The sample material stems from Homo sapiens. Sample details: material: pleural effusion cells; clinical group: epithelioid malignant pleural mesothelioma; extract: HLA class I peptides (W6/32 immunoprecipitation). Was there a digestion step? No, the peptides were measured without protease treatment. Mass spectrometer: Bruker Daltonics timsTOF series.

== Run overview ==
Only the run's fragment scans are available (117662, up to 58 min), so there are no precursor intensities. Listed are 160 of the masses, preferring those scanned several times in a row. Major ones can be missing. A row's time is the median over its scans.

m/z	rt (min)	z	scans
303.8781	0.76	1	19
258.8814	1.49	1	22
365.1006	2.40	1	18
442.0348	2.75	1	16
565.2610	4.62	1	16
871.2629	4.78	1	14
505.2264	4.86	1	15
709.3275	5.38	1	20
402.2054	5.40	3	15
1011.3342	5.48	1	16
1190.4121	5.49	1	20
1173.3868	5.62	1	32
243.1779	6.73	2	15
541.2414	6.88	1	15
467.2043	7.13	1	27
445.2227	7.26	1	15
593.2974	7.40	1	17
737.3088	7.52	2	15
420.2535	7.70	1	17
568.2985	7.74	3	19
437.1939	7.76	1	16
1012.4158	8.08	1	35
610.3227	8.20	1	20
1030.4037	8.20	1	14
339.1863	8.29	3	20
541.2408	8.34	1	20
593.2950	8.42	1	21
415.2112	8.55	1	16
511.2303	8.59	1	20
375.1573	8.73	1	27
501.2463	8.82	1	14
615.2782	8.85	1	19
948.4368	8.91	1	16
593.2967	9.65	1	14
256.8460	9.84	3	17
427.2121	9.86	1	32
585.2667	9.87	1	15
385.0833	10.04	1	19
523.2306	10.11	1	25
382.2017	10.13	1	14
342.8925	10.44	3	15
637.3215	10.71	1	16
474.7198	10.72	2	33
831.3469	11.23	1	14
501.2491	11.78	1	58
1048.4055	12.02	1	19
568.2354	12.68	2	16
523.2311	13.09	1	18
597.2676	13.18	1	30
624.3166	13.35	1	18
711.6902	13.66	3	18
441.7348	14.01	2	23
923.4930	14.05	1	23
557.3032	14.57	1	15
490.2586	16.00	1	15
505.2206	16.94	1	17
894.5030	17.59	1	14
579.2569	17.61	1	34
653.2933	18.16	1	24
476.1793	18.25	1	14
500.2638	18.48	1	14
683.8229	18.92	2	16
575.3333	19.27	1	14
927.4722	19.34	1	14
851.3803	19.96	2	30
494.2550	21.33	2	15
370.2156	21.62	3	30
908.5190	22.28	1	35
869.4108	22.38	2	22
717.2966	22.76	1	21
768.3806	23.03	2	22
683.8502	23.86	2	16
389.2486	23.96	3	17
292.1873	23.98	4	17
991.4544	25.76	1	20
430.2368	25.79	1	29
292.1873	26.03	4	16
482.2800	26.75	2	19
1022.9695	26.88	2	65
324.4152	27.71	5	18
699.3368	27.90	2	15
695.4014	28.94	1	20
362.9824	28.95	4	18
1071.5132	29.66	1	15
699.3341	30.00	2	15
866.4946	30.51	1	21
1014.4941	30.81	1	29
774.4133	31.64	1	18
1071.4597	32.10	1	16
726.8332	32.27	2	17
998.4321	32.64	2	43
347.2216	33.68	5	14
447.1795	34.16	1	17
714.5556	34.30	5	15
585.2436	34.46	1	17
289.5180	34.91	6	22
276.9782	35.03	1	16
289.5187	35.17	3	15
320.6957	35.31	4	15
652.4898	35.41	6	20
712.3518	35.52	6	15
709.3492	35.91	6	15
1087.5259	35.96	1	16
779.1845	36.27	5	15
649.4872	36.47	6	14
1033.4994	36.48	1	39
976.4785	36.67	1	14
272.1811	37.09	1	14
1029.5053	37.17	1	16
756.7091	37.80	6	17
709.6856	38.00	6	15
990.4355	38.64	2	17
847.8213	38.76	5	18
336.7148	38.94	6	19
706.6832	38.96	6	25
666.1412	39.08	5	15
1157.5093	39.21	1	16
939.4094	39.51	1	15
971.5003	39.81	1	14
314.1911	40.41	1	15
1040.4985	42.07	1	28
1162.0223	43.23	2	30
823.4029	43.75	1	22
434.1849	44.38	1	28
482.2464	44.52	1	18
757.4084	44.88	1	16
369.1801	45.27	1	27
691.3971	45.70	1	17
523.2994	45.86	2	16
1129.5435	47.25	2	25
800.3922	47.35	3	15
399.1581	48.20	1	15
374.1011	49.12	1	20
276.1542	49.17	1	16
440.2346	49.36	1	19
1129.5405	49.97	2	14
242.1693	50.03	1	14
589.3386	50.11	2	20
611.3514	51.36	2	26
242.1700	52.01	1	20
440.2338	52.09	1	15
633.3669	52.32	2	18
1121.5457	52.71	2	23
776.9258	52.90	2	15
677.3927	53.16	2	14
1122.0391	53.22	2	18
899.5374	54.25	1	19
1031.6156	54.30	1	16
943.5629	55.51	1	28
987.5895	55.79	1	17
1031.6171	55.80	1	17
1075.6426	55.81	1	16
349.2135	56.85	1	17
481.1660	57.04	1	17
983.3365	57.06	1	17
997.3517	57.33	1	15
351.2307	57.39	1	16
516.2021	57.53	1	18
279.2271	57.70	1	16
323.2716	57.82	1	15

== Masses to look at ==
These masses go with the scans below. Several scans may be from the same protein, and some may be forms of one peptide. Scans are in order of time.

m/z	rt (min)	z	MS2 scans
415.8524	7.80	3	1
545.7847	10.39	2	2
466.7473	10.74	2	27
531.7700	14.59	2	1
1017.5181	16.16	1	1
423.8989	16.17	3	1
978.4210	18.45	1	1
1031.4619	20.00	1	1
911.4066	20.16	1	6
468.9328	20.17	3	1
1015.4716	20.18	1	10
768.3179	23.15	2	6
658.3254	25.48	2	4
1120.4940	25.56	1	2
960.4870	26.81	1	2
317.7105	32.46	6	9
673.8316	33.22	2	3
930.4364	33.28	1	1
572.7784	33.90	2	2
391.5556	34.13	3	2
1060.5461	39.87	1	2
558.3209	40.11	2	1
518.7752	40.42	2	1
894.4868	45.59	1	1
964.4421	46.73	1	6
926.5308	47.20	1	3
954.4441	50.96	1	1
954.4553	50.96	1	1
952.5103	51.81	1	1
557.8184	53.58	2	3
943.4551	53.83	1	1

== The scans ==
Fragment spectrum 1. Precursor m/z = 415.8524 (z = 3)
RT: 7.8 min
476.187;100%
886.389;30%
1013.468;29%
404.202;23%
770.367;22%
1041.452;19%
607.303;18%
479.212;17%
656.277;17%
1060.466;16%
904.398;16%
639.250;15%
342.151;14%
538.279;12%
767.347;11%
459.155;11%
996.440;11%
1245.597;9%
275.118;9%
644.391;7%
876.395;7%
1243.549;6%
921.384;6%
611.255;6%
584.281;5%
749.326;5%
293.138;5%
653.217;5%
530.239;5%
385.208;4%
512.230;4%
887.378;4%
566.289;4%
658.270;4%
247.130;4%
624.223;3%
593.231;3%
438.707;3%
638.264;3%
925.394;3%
Labelled peaks:
- 247.130: internal HH-CO
- 275.118: internal HH
- 342.151: y2
- 459.155: b4-NH3
- 476.187: b4
- 479.212: y3
- 512.230: b8-H2O++
- 607.303: y4
- 611.255: a5
- 639.250: b5
- 749.326: b6-H2O
- 767.347: b6
- 770.367: y5
- 876.395: a7
- 886.389: b7-H2O
- 887.378: b7-NH3
- 904.398: b7
- 1013.468: a8
- 1041.452: b8
Ranked matches:
1) RTCDYKHHW [99%]

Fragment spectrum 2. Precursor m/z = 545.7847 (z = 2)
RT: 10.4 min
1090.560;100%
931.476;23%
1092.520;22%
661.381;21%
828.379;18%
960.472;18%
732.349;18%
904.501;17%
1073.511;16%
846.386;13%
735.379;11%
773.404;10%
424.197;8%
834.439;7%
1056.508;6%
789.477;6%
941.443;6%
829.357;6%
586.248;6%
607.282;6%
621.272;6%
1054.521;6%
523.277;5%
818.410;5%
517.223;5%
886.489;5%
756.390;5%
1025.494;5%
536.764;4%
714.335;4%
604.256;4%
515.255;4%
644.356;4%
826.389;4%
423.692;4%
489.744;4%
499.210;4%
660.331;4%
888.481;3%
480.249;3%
Labelled peaks:
- 423.692: b8++
- 480.249: b9++
- 499.210: b5-H2O
- 517.223: b5
- 586.248: b6-H2O
- 604.256: b6
- 644.356: y6-NH3
- 661.381: y6
- 714.335: b7-H2O
- 732.349: b7
- 789.477: y7
- 828.379: b8-H2O
- 829.357: b8-NH3
- 846.386: b8
- 886.489: y8-H2O
- 904.501: y8
- 941.443: b9-H2O
- 1090.560: precursor
Ranked matches:
1) GEDKSSKNLL [99%]

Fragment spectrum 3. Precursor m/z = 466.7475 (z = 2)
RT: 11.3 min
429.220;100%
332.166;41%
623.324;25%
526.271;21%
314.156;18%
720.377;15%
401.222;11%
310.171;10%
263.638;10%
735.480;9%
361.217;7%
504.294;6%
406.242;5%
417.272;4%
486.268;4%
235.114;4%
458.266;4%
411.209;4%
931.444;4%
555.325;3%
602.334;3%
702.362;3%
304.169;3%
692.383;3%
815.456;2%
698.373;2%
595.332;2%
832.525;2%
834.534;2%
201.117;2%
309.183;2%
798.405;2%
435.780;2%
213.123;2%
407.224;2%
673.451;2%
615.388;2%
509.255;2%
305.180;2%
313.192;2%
Labelled peaks: no assignments
Ranked matches: no reliable match

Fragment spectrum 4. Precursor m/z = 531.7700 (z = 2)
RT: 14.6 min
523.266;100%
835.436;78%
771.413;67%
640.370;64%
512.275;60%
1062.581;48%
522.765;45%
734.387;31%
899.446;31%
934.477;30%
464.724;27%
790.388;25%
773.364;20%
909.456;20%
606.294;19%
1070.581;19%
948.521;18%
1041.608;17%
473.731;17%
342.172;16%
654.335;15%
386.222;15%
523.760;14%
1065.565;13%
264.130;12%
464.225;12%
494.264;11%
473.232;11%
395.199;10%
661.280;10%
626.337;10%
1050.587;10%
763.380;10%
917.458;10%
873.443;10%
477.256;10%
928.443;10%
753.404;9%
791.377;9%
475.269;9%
Labelled peaks:
- 264.130: a2
- 342.172: y3
- 386.222: y7++
- 395.199: internal GLSH
- 464.225: b8-H2O++
- 464.724: b8-NH3++
- 473.232: b8++
- 494.264: y5-H2O
- 512.275: y5
- 522.765: precursor-H2O++
- 523.266: precursor-NH3++
- 523.760: precursor-NH3++ isotope
- 640.370: y6
- 753.404: y7-H2O
- 771.413: y7
- 790.388: b7-H2O
- 791.377: b7-NH3
- 917.458: y8-NH3
- 928.443: b8-NH3
- 934.477: y8
Ranked matches:
1) QYMKGLSHV [99%]

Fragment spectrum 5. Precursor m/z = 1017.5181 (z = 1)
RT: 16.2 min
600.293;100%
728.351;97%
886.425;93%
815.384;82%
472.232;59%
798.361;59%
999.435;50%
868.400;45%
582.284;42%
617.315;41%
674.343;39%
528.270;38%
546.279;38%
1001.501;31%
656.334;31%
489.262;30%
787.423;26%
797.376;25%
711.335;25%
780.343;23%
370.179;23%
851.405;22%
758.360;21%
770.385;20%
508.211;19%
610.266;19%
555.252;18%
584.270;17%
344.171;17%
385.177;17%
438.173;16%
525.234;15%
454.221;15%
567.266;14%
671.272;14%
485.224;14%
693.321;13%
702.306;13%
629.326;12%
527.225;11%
Labelled peaks:
- 344.171: b3
- 385.177: internal QQQ
- 454.221: b4-H2O
- 472.232: b4
- 528.270: y5-H2O
- 546.279: y5
- 582.284: b5-H2O
- 600.293: b5
- 656.334: y6-H2O
- 674.343: y6
- 711.335: b6-NH3
- 728.351: b6
- 770.385: y7-NH3
- 787.423: y7
- 797.376: b7-H2O
- 798.361: b7-NH3
- 815.384: b7
- 868.400: b8-H2O
- 886.425: b8
Ranked matches:
1) TEIQQQSAL [99%]

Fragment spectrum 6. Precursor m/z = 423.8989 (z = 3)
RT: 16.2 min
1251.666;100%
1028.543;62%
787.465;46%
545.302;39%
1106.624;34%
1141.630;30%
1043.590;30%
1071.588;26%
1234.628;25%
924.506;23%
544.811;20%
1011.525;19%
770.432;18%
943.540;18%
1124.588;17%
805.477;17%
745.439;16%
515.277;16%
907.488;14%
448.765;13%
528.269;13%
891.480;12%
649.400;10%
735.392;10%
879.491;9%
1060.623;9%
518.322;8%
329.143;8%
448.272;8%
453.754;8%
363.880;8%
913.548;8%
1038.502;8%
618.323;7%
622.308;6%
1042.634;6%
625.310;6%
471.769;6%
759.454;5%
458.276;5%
Labelled peaks:
- 329.143: y2
- 544.811: b8++
- 622.308: y4
- 735.392: y5
- 787.465: b6-NH3
- 891.480: y6
- 924.506: b7-NH3
- 1011.525: y7-NH3
- 1028.543: y7
- 1071.588: b8-NH3
- 1124.588: y8-NH3
- 1141.630: y8
Ranked matches:
1) QIHRIRHFY [99%]

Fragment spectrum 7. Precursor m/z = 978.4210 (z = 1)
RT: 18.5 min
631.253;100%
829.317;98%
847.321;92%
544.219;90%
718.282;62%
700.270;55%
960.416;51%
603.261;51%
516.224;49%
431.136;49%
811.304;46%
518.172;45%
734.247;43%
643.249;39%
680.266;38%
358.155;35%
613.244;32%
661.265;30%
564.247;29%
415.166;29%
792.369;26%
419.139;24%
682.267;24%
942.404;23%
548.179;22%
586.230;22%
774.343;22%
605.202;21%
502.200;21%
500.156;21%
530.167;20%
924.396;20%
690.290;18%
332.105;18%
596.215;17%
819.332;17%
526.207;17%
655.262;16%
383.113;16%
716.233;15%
Labelled peaks:
- 332.105: internal DES
- 358.155: internal EID
- 419.139: internal DESS
- 516.224: a5
- 526.207: b5-H2O
- 544.219: b5
- 564.247: y5
- 603.261: a6
- 613.244: b6-H2O
- 631.253: b6
- 661.265: y6-H2O
- 690.290: a7
- 700.270: b7-H2O
- 718.282: b7
- 774.343: y7-H2O
- 819.332: a8
- 829.317: b8-H2O
- 847.321: b8
- 960.416: precursor-H2O
Ranked matches:
1) GEIDESSEL [99%]

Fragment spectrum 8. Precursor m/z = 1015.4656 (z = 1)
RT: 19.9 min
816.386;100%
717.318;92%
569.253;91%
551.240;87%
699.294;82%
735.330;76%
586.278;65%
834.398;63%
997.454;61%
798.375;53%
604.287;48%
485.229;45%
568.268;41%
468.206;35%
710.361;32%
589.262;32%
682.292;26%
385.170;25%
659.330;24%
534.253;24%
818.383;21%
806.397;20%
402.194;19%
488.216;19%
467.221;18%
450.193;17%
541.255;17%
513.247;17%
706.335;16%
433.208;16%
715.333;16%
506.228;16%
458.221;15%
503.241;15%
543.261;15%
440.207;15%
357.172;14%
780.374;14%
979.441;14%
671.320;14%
Labelled peaks:
- 385.170: b4-NH3
- 402.194: b4
- 433.208: internal TTMV
- 485.229: b5-H2O
- 503.241: b5
- 513.247: y4
- 586.278: b6-H2O
- 604.287: b6
- 715.333: y6
- 717.318: b7-H2O
- 735.330: b7
- 806.397: a8
- 816.386: b8-H2O
- 834.398: b8
- 997.454: precursor-H2O
Ranked matches:
1) QTATTTMVY [99%]

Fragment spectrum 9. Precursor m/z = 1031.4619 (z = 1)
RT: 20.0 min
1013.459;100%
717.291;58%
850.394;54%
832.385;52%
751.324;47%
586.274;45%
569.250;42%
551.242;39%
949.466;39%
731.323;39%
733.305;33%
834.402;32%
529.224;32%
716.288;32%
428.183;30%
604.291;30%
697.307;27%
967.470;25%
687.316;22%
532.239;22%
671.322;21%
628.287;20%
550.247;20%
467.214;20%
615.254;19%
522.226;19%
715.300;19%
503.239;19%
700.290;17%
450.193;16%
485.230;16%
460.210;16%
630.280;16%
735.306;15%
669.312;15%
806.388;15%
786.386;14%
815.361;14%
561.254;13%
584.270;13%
Relative to scan 8, this peptide measures about 16.00 Da heavier. Shared peaks include scan 8's b5 and b6. Moved by the same mass: scan 8's b7 to 751.324, b8 to 850.394, y6 to 731.323.
Labelled peaks:
- 428.183: y3
- 485.230: b5-H2O
- 503.239: b5
- 529.224: y4
- 586.274: b6-H2O
- 604.291: b6
- 630.280: y5
- 731.323: y6
- 751.324: b7
- 786.386: b8-CH4SO
- 832.385: b8-H2O
- 850.394: b8
- 967.470: precursor-CH4SO
- 1013.459: precursor-H2O
Ranked matches:
1) QTATTTM(ox)VY [98%]

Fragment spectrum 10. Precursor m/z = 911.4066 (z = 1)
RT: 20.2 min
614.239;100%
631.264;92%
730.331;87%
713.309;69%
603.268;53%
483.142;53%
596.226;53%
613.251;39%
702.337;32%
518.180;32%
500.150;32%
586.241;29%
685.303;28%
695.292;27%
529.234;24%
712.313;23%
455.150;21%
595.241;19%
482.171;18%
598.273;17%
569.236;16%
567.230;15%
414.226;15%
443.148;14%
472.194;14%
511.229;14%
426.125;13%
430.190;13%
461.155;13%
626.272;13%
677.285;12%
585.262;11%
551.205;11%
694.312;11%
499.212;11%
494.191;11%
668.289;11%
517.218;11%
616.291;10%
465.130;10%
Labelled peaks:
- 443.148: b5-H2O
- 461.155: b5
- 518.180: b6
- 603.268: a7
- 613.251: b7-H2O
- 614.239: b7-NH3
- 631.264: b7
- 702.337: a8
- 712.313: b8-H2O
- 713.309: b8-NH3
- 730.331: b8
Ranked matches:
1) NSDGSGLVY [98%]

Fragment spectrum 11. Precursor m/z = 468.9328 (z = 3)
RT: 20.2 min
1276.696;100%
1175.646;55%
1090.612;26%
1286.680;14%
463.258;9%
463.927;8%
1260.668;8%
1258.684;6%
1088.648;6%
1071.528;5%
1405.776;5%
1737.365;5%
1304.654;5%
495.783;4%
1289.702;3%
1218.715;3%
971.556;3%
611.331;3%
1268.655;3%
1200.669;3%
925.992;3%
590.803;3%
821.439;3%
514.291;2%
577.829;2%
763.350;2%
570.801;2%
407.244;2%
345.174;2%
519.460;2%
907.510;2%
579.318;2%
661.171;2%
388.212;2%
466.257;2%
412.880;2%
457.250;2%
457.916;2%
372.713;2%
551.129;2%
Labelled peaks:
- 407.244: internal HLR
- 457.250: y3-NH3
- 463.258: precursor-NH3+++
- 466.257: b8++
- 514.291: b9-NH3++
- 579.318: y9-H2O++
- 611.331: y4
- 821.439: y6-NH3
- 1088.648: y8
- 1175.646: y9
- 1200.669: b10
- 1258.684: y10-H2O
- 1276.696: y10
Ranked matches:
1) KTSHLRAHLRW [95%]

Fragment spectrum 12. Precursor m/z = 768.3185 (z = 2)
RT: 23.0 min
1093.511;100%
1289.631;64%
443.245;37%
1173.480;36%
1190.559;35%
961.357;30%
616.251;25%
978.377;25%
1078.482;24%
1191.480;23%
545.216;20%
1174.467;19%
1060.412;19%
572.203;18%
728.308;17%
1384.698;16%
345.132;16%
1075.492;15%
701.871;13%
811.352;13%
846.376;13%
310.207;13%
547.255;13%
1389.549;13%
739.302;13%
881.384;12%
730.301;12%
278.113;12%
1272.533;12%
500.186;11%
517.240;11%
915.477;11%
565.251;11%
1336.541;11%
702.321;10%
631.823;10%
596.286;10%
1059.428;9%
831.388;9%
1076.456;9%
Labelled peaks: no assignments
Ranked matches: unidentified

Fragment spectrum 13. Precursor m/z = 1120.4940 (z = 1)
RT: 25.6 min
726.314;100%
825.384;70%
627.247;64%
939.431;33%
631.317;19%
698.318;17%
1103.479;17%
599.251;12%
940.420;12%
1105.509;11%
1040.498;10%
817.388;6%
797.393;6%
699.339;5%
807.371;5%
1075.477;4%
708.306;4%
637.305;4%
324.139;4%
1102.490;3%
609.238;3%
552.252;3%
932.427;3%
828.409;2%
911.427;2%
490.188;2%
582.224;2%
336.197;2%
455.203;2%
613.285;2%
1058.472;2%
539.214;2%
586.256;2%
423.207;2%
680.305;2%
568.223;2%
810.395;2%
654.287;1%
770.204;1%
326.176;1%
Labelled peaks:
- 324.139: internal WH
- 336.197: internal HVV
- 423.207: internal WHV
- 490.188: b4
- 599.251: a5
- 609.238: b5-H2O
- 627.247: b5
- 631.317: y5
- 698.318: a6
- 708.306: b6-H2O
- 726.314: b6
- 797.393: a7
- 807.371: b7-H2O
- 817.388: y6
- 825.384: b7
- 911.427: a8
- 932.427: y7
- 939.431: b8
- 940.420: b8 isotope
- 1102.490: precursor-H2O
- 1103.479: precursor-NH3
Ranked matches:
1) STDWHVVNY [99%]

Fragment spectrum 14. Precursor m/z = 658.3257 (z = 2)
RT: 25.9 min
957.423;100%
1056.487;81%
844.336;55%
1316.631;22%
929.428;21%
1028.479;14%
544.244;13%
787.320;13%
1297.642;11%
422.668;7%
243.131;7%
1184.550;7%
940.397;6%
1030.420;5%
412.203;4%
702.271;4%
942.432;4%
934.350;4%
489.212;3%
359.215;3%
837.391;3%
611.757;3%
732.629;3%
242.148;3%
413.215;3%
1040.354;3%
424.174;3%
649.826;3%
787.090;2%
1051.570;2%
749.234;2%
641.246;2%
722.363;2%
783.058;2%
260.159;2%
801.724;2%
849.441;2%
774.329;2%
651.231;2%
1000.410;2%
Labelled peaks:
- 242.148: y2-H2O
- 243.131: y2-NH3
- 260.159: y2
- 422.668: b7++
- 641.246: b5-NH3
- 787.320: b6
- 844.336: b7
- 929.428: a8
- 940.397: b8-NH3
- 957.423: b8
- 1056.487: b9
- 1184.550: b10
Ranked matches:
1) REEENEGIVQL [99%]

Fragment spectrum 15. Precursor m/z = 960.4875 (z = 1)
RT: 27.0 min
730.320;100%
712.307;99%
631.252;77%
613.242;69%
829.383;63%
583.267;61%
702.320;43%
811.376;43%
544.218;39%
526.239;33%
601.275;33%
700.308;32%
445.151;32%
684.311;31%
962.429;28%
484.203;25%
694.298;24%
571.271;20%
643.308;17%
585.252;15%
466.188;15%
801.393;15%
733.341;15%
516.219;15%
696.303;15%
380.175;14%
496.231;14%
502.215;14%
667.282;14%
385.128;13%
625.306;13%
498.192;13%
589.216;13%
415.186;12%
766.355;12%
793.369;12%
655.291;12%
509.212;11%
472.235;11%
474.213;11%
Labelled peaks:
- 415.186: b4
- 445.151: internal EEGE
- 516.219: a5
- 544.218: b5
- 613.242: b6-H2O
- 631.252: b6
- 702.320: a7
- 712.307: b7-H2O
- 730.320: b7
- 801.393: a8
- 811.376: b8-H2O
- 829.383: b8
Ranked matches:
1) VEEGESVVL [99%]

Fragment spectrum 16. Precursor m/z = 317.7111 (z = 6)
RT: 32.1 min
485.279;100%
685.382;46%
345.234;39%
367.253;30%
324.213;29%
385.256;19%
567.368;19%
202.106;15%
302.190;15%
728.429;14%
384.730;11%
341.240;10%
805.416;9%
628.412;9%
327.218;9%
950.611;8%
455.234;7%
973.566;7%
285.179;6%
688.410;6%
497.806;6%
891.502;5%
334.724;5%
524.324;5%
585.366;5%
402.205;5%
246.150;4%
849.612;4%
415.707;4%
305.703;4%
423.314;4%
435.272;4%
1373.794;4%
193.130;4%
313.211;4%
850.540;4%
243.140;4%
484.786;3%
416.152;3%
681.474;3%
Labelled peaks: no assignments
Ranked matches: no reliable match

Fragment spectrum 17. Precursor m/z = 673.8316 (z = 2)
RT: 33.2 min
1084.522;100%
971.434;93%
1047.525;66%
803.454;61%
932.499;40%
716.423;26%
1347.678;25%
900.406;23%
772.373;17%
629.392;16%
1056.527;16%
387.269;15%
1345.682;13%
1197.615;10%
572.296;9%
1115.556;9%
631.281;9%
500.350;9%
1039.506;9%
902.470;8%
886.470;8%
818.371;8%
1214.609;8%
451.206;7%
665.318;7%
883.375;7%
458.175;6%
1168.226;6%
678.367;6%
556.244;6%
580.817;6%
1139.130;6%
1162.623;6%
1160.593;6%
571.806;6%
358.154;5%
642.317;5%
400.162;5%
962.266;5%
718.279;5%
Labelled peaks:
- 358.154: internal EID
- 387.269: y3
- 500.350: y4
- 571.806: y10-H2O++
- 572.296: y10-NH3++
- 580.817: y10++
- 629.392: y5
- 665.318: precursor-NH3++
- 716.423: y6
- 718.279: b7
- 803.454: y7
- 932.499: y8
- 1047.525: y9
- 1160.593: y10
Ranked matches:
1) GEIDESSELRVL [90%]
Looks chimeric with: RENLEEEAIIM, charge 2, m/z 673.83; its peaks: b5 642.317, b7 900.406, b8 971.434, b9 1084.522, b10 1197.615

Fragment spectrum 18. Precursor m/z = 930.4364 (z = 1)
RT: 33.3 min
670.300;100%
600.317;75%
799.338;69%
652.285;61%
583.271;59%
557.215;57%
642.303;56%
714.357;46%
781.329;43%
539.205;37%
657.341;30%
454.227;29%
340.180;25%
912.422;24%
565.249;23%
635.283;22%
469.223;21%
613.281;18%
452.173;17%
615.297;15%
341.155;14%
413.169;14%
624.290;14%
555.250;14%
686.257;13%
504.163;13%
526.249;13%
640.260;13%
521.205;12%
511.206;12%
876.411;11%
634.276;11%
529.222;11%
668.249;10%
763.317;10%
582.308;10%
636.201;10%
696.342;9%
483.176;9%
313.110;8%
Labelled peaks:
- 313.110: b4-H2O
- 340.180: internal PEL
- 469.223: internal PELE
- 529.222: a6
- 539.205: b6-H2O
- 557.215: b6
- 582.308: y5-H2O
- 600.317: y5
- 642.303: a7
- 652.285: b7-H2O
- 657.341: y6
- 670.300: b7
- 696.342: y7-H2O
- 714.357: y7
- 781.329: b8-H2O
- 799.338: b8
- 912.422: precursor-H2O
Ranked matches:
1) SEGGPELEL [99%]

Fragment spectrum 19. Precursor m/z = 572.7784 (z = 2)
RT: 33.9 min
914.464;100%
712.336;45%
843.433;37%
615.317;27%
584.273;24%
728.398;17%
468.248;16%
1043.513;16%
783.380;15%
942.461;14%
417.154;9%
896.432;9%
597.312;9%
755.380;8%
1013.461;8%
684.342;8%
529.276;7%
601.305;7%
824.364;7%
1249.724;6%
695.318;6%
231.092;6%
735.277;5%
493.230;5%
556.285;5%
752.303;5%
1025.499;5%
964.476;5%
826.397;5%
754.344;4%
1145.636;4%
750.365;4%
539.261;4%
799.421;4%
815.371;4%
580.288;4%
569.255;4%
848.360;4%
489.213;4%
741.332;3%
Labelled peaks:
- 231.092: b2
- 417.154: b4
- 468.248: y4
- 615.317: y5
- 728.398: y6
- 826.397: y7-NH3
- 843.433: y7
- 896.432: y8-H2O
- 914.464: y8
- 942.461: b8
- 1013.461: b9
- 1025.499: y9-H2O
- 1043.513: y9
Ranked matches:
1) TEADIFHQAL [99%]

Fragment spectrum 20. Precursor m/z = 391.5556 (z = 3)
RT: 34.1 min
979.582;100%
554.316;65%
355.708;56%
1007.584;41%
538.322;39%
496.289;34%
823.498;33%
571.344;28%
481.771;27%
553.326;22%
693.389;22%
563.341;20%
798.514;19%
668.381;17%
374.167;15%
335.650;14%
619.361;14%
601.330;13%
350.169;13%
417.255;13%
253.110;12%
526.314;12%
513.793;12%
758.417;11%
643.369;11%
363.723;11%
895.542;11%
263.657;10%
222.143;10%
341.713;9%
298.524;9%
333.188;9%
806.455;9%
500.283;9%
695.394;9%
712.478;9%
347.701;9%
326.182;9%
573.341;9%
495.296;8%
Labelled peaks:
- 253.110: y2
- 350.169: y3
- 355.708: b5++
- 417.255: b3
- 495.296: b8-H2O++
- 500.283: y8-NH3++
- 526.314: a4
- 554.316: b4
- 601.330: y5-H2O
- 619.361: y5
- 693.389: b5-NH3
- 806.455: b6-NH3
- 823.498: b6
- 979.582: a8
- 1007.584: b8
Ranked matches:
1) RLFHRIPSF [99%]

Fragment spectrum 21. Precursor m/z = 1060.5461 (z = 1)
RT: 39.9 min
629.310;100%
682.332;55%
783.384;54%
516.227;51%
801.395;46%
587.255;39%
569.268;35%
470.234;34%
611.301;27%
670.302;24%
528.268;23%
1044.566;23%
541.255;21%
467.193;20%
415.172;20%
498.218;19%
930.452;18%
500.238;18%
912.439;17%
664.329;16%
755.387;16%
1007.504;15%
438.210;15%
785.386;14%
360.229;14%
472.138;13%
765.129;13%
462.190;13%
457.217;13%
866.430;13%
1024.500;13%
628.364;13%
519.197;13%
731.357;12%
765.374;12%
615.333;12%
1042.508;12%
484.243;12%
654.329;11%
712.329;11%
Labelled peaks:
- 415.172: b4
- 528.268: b5
- 611.301: b6-H2O
- 628.364: y6-H2O
- 629.310: b6
- 682.332: b7-H2O
- 783.384: b8-H2O
- 801.395: b8
- 912.439: b9-NH3
- 1042.508: precursor-H2O
Ranked matches:
1) GELDLTATQL [90%]

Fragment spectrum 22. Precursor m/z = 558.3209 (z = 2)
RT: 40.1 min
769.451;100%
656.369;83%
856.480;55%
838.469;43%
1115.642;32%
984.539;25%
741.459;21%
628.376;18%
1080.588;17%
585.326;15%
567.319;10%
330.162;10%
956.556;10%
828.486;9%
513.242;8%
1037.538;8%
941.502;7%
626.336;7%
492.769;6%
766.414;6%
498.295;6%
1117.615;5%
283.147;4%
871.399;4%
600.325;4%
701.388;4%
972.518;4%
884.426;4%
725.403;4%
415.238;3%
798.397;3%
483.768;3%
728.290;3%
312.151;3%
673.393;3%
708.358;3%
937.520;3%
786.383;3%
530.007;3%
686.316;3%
Labelled peaks:
- 330.162: y3-NH3
- 483.768: b9-H2O++
- 492.769: b9++
- 498.295: b4
- 567.319: b5-H2O
- 585.326: b5
- 600.325: y6-H2O
- 628.376: a6
- 656.369: b6
- 741.459: a7
- 769.451: b7
- 828.486: a8
- 838.469: b8-H2O
- 856.480: b8
- 941.502: y9-H2O
- 956.556: a9
- 984.539: b9
- 1115.642: precursor
Ranked matches:
1) REVLSALSQL [99%]

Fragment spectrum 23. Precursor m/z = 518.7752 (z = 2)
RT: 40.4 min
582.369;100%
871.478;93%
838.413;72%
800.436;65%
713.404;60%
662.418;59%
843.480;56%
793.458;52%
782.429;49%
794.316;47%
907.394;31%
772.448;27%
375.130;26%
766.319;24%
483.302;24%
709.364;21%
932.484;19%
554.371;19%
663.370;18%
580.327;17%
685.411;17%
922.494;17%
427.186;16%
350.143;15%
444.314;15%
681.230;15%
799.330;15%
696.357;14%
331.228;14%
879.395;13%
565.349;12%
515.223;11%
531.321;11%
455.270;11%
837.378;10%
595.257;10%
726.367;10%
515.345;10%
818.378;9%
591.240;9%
Labelled peaks:
- 331.228: y3
- 375.130: b3
- 444.314: y4
- 515.345: y5
- 662.418: y6
- 793.458: y7
- 922.494: y8
Ranked matches:
1) NEMFAIKAL [99%]

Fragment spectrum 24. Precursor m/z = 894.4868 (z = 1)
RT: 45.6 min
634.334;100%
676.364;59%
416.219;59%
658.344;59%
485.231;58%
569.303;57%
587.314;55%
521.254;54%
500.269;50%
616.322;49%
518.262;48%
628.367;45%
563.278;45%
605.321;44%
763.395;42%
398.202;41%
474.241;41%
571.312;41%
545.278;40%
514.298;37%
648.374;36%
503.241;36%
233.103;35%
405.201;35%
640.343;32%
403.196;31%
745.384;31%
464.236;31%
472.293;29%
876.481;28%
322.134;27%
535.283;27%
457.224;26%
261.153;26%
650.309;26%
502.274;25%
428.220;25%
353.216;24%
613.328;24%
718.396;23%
Labelled peaks:
- 261.153: b2
- 464.236: y5
- 500.269: b5-H2O
- 503.241: y6-H2O
- 521.254: y6
- 587.314: b6-H2O
- 605.321: b6
- 616.322: y7-H2O
- 634.334: y7
- 648.374: a7
- 658.344: b7-H2O
- 676.364: b7
- 745.384: b8-H2O
- 763.395: b8
- 876.481: precursor-H2O
Ranked matches:
1) FLLGSSASL [65%]
2) FLSGLSASL [35%]
Another sequence also explains some of the peaks.

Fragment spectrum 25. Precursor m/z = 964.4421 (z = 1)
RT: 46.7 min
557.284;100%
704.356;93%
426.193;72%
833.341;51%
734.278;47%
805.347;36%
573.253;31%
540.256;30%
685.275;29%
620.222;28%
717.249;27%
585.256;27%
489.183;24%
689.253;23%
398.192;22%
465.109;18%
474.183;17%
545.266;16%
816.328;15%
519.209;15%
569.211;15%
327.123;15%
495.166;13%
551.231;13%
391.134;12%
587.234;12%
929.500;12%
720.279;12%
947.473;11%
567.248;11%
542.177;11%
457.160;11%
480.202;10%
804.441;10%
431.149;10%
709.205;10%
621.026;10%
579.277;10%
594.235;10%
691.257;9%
Labelled peaks:
- 327.123: internal PDN
- 426.193: internal PDNV
- 540.256: y5-NH3
- 557.284: y5
- 620.222: b5
- 704.356: y6
- 717.249: b6-NH3
- 734.278: b6
- 805.347: a7
- 816.328: b7-NH3
- 833.341: b7
Ranked matches:
1) MEFPDNVL [99%]

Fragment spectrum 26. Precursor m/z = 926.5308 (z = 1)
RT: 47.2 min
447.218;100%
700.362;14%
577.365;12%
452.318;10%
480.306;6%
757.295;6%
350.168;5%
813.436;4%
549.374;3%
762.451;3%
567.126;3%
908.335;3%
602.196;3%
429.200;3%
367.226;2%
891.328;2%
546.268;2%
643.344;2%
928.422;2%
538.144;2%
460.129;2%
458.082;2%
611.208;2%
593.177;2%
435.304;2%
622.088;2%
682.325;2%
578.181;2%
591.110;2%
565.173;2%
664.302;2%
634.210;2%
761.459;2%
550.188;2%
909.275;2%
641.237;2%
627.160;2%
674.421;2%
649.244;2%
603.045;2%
Labelled peaks:
- 350.168: y3
- 367.226: internal LGPV
- 429.200: y4-H2O
- 447.218: y4
- 452.318: a5
- 480.306: b5
- 549.374: a6
- 577.365: b6
- 643.344: y6
- 674.421: b7
- 700.362: y7
- 761.459: b8
- 813.436: y8
Ranked matches:
1) LLGPVPPSF [99%]

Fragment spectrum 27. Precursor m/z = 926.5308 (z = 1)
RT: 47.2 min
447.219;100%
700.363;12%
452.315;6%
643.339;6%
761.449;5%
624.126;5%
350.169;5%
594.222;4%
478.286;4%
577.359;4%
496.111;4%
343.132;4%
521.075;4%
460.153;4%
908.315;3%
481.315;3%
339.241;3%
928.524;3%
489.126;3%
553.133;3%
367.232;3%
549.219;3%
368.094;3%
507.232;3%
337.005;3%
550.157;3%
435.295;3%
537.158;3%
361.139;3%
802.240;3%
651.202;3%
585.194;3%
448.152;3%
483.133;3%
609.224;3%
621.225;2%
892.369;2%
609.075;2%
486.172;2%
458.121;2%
The same precursor as scan 26 and at about the same time. Recurring here: scan 26's b6, b8, y3, y4, y6 and y7.
Labelled peaks:
- 350.169: y3
- 367.232: internal LGPV
- 447.219: y4
- 577.359: b6
- 643.339: y6
- 700.363: y7
- 761.449: b8
Ranked matches:
1) LLGPVPPSF [99%]

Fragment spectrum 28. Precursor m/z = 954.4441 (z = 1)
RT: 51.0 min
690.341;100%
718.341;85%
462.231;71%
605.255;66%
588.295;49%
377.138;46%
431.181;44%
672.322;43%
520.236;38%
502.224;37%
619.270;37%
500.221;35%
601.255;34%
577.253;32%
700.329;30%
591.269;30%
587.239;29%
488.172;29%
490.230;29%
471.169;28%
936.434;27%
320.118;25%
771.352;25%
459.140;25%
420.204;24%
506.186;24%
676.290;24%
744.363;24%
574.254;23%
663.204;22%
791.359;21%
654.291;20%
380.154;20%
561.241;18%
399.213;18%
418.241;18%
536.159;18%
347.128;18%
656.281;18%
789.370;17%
Labelled peaks:
- 577.253: a6
- 587.239: b6-H2O
- 605.255: b6
- 690.341: a7
- 700.329: b7-H2O
- 718.341: b7
- 771.352: b8-H2O
- 789.370: b8
- 936.434: precursor-H2O
Ranked matches:
1) VEDGFGIAF [90%]

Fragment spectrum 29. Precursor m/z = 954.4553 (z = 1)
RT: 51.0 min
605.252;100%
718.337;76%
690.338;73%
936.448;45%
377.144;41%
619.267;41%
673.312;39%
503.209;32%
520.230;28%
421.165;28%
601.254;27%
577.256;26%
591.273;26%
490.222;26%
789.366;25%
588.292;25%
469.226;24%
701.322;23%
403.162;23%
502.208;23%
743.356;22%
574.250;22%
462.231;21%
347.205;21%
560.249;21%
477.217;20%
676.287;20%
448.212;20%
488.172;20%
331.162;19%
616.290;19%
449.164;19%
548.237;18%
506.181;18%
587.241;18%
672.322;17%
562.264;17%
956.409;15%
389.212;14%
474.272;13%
Same precursor as scan 28 and at about the same time. Recurring here: that scan's b6, b7 and b8.
Labelled peaks:
- 377.144: internal DGFG
- 389.212: y4-H2O
- 449.164: internal EDGF
- 548.237: b5
- 577.256: a6
- 587.241: b6-H2O
- 605.252: b6
- 690.338: a7
- 718.337: b7
- 789.366: b8
- 936.448: precursor-H2O
Ranked matches:
1) VEDGFGIAF [99%]

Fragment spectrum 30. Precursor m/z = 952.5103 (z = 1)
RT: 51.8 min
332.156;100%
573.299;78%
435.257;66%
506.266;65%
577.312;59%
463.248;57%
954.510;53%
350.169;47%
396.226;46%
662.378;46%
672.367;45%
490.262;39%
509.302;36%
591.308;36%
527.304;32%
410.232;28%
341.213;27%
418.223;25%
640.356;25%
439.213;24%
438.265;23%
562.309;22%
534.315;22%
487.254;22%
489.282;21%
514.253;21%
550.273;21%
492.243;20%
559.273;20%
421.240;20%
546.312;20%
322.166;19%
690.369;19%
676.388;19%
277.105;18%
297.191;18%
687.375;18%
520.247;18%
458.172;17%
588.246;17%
Labelled peaks:
- 322.166: a3
- 350.169: b3
- 435.257: a4
- 463.248: b4
- 490.262: y5
- 534.315: a5
- 562.309: b5
- 662.378: a7
- 672.367: b7-H2O
- 690.369: b7
Ranked matches:
1) YSVIVGALM [99%]

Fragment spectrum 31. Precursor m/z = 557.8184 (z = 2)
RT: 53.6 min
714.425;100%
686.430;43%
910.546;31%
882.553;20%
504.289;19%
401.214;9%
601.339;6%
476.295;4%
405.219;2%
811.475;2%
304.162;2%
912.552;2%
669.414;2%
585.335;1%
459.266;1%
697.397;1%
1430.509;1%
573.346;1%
Labelled peaks:
- 304.162: y2
- 401.214: y3
- 405.219: b3
- 476.295: a4
- 504.289: b4
- 573.346: a5
- 601.339: b5
- 686.430: a6
- 697.397: b6-NH3
- 714.425: b6
- 811.475: b7
- 882.553: a8
- 910.546: b8
Ranked matches:
1) RTFVPIPVW [90%]

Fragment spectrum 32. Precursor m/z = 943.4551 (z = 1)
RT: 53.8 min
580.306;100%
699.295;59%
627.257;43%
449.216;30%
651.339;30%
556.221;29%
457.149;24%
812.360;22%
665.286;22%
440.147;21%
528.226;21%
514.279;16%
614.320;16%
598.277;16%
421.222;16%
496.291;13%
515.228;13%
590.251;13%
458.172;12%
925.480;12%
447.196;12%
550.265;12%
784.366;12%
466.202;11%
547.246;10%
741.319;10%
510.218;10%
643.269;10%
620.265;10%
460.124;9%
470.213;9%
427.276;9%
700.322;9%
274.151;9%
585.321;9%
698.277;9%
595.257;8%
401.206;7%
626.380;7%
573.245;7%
Labelled peaks:
- 449.216: internal PGFF
- 580.306: y5
- 651.339: y6
- 665.286: b6
- 784.366: a7
- 812.360: b7
- 925.480: precursor-H2O
Ranked matches:
1) YEAPGFFL [99%]

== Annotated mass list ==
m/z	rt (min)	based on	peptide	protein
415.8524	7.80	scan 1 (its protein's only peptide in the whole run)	RTCDYKHHW	PLPP5 (rests on one peptide)
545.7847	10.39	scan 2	GEDKSSKNLL	SUCO
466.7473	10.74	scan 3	unknown	-
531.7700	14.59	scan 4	QYMKGLSHV	TTC13
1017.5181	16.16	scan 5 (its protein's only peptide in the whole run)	TEIQQQSAL	SRPRA (rests on one peptide)
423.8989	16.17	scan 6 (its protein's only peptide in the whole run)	QIHRIRHFY	GTPBP4 (rests on one peptide)
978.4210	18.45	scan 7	GEIDESSEL	PKN2
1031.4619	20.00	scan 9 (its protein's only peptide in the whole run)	QTATTTM(ox)VY	QRICH1 (rests on one peptide)
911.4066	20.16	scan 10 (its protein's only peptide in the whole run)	NSDGSGLVY	ITGBL1 (rests on one peptide)
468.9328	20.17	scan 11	KTSHLRAHLRW	SP1 (or a close relative)
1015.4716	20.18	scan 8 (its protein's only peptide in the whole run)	QTATTTMVY	QRICH1 (rests on one peptide)
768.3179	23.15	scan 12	unknown	-
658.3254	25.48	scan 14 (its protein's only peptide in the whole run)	REEENEGIVQL	CUL5 (rests on one peptide)
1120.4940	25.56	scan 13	STDWHVVNY	DOCK11
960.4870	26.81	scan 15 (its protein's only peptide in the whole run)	VEEGESVVL	L1CAM (rests on one peptide)
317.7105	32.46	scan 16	unknown	-
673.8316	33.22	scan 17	GEIDESSELRVL	PKN2
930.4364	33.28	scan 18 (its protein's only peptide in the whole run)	SEGGPELEL	TCF20 (rests on one peptide)
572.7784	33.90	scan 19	TEADIFHQAL	DOCK11
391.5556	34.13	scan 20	RLFHRIPSF	ELAC1
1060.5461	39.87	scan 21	GELDLTATQL	SP1
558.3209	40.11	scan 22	REVLSALSQL	GGNBP2
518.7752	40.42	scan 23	NEMFAIKAL	PKN2
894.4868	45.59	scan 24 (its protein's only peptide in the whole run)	FLLGSSASL (uncertain)	TAPBPL, if the peptide is right (rests on one peptide)
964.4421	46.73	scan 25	MEFPDNVL	GGNBP2
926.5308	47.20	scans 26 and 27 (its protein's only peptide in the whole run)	LLGPVPPSF	DUS3L (rests on one peptide)
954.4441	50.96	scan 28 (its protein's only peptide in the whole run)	VEDGFGIAF	ZFYVE26 (rests on one peptide)
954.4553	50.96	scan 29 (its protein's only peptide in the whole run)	VEDGFGIAF	ZFYVE26 (rests on one peptide)
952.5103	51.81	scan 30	YSVIVGALM	TTC13
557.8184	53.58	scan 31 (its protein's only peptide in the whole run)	RTFVPIPVW	RNFT1 (rests on one peptide)
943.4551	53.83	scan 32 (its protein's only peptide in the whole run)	YEAPGFFL	NT5C (rests on one peptide)

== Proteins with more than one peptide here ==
- Scans 4 and 30: 2 peptides of Tetratricopeptide repeat protein 13 (TTC13, Q8NBP0). These scans cover residues 388-396 and 774-782 of its 860 residues.
- Scans 7, 17 and 23: 3 peptides of Serine/threonine-protein kinase N2 (PKN2, Q16513). These scans cover residues 585-596 and 680-688 of its 984 residues.
- Scans 11 and 21: 2 peptides of Transcription factor Sp1 (SP1, P08047). These scans cover residues 91-100 and 639-649 of its 785 residues. 1 of the peptides could also come from a close relative.
- Scans 13 and 19: 2 peptides of Dedicator of cytokinesis protein 11 (DOCK11, Q5JSL3). These scans cover residues 109-117 and 1386-1395 of its 2073 residues.
- Scans 22 and 25: 2 peptides of Gametogenetin-binding protein 2 (GGNBP2, Q9H3C7). These scans cover residues 34-41 and 77-86 of its 697 residues.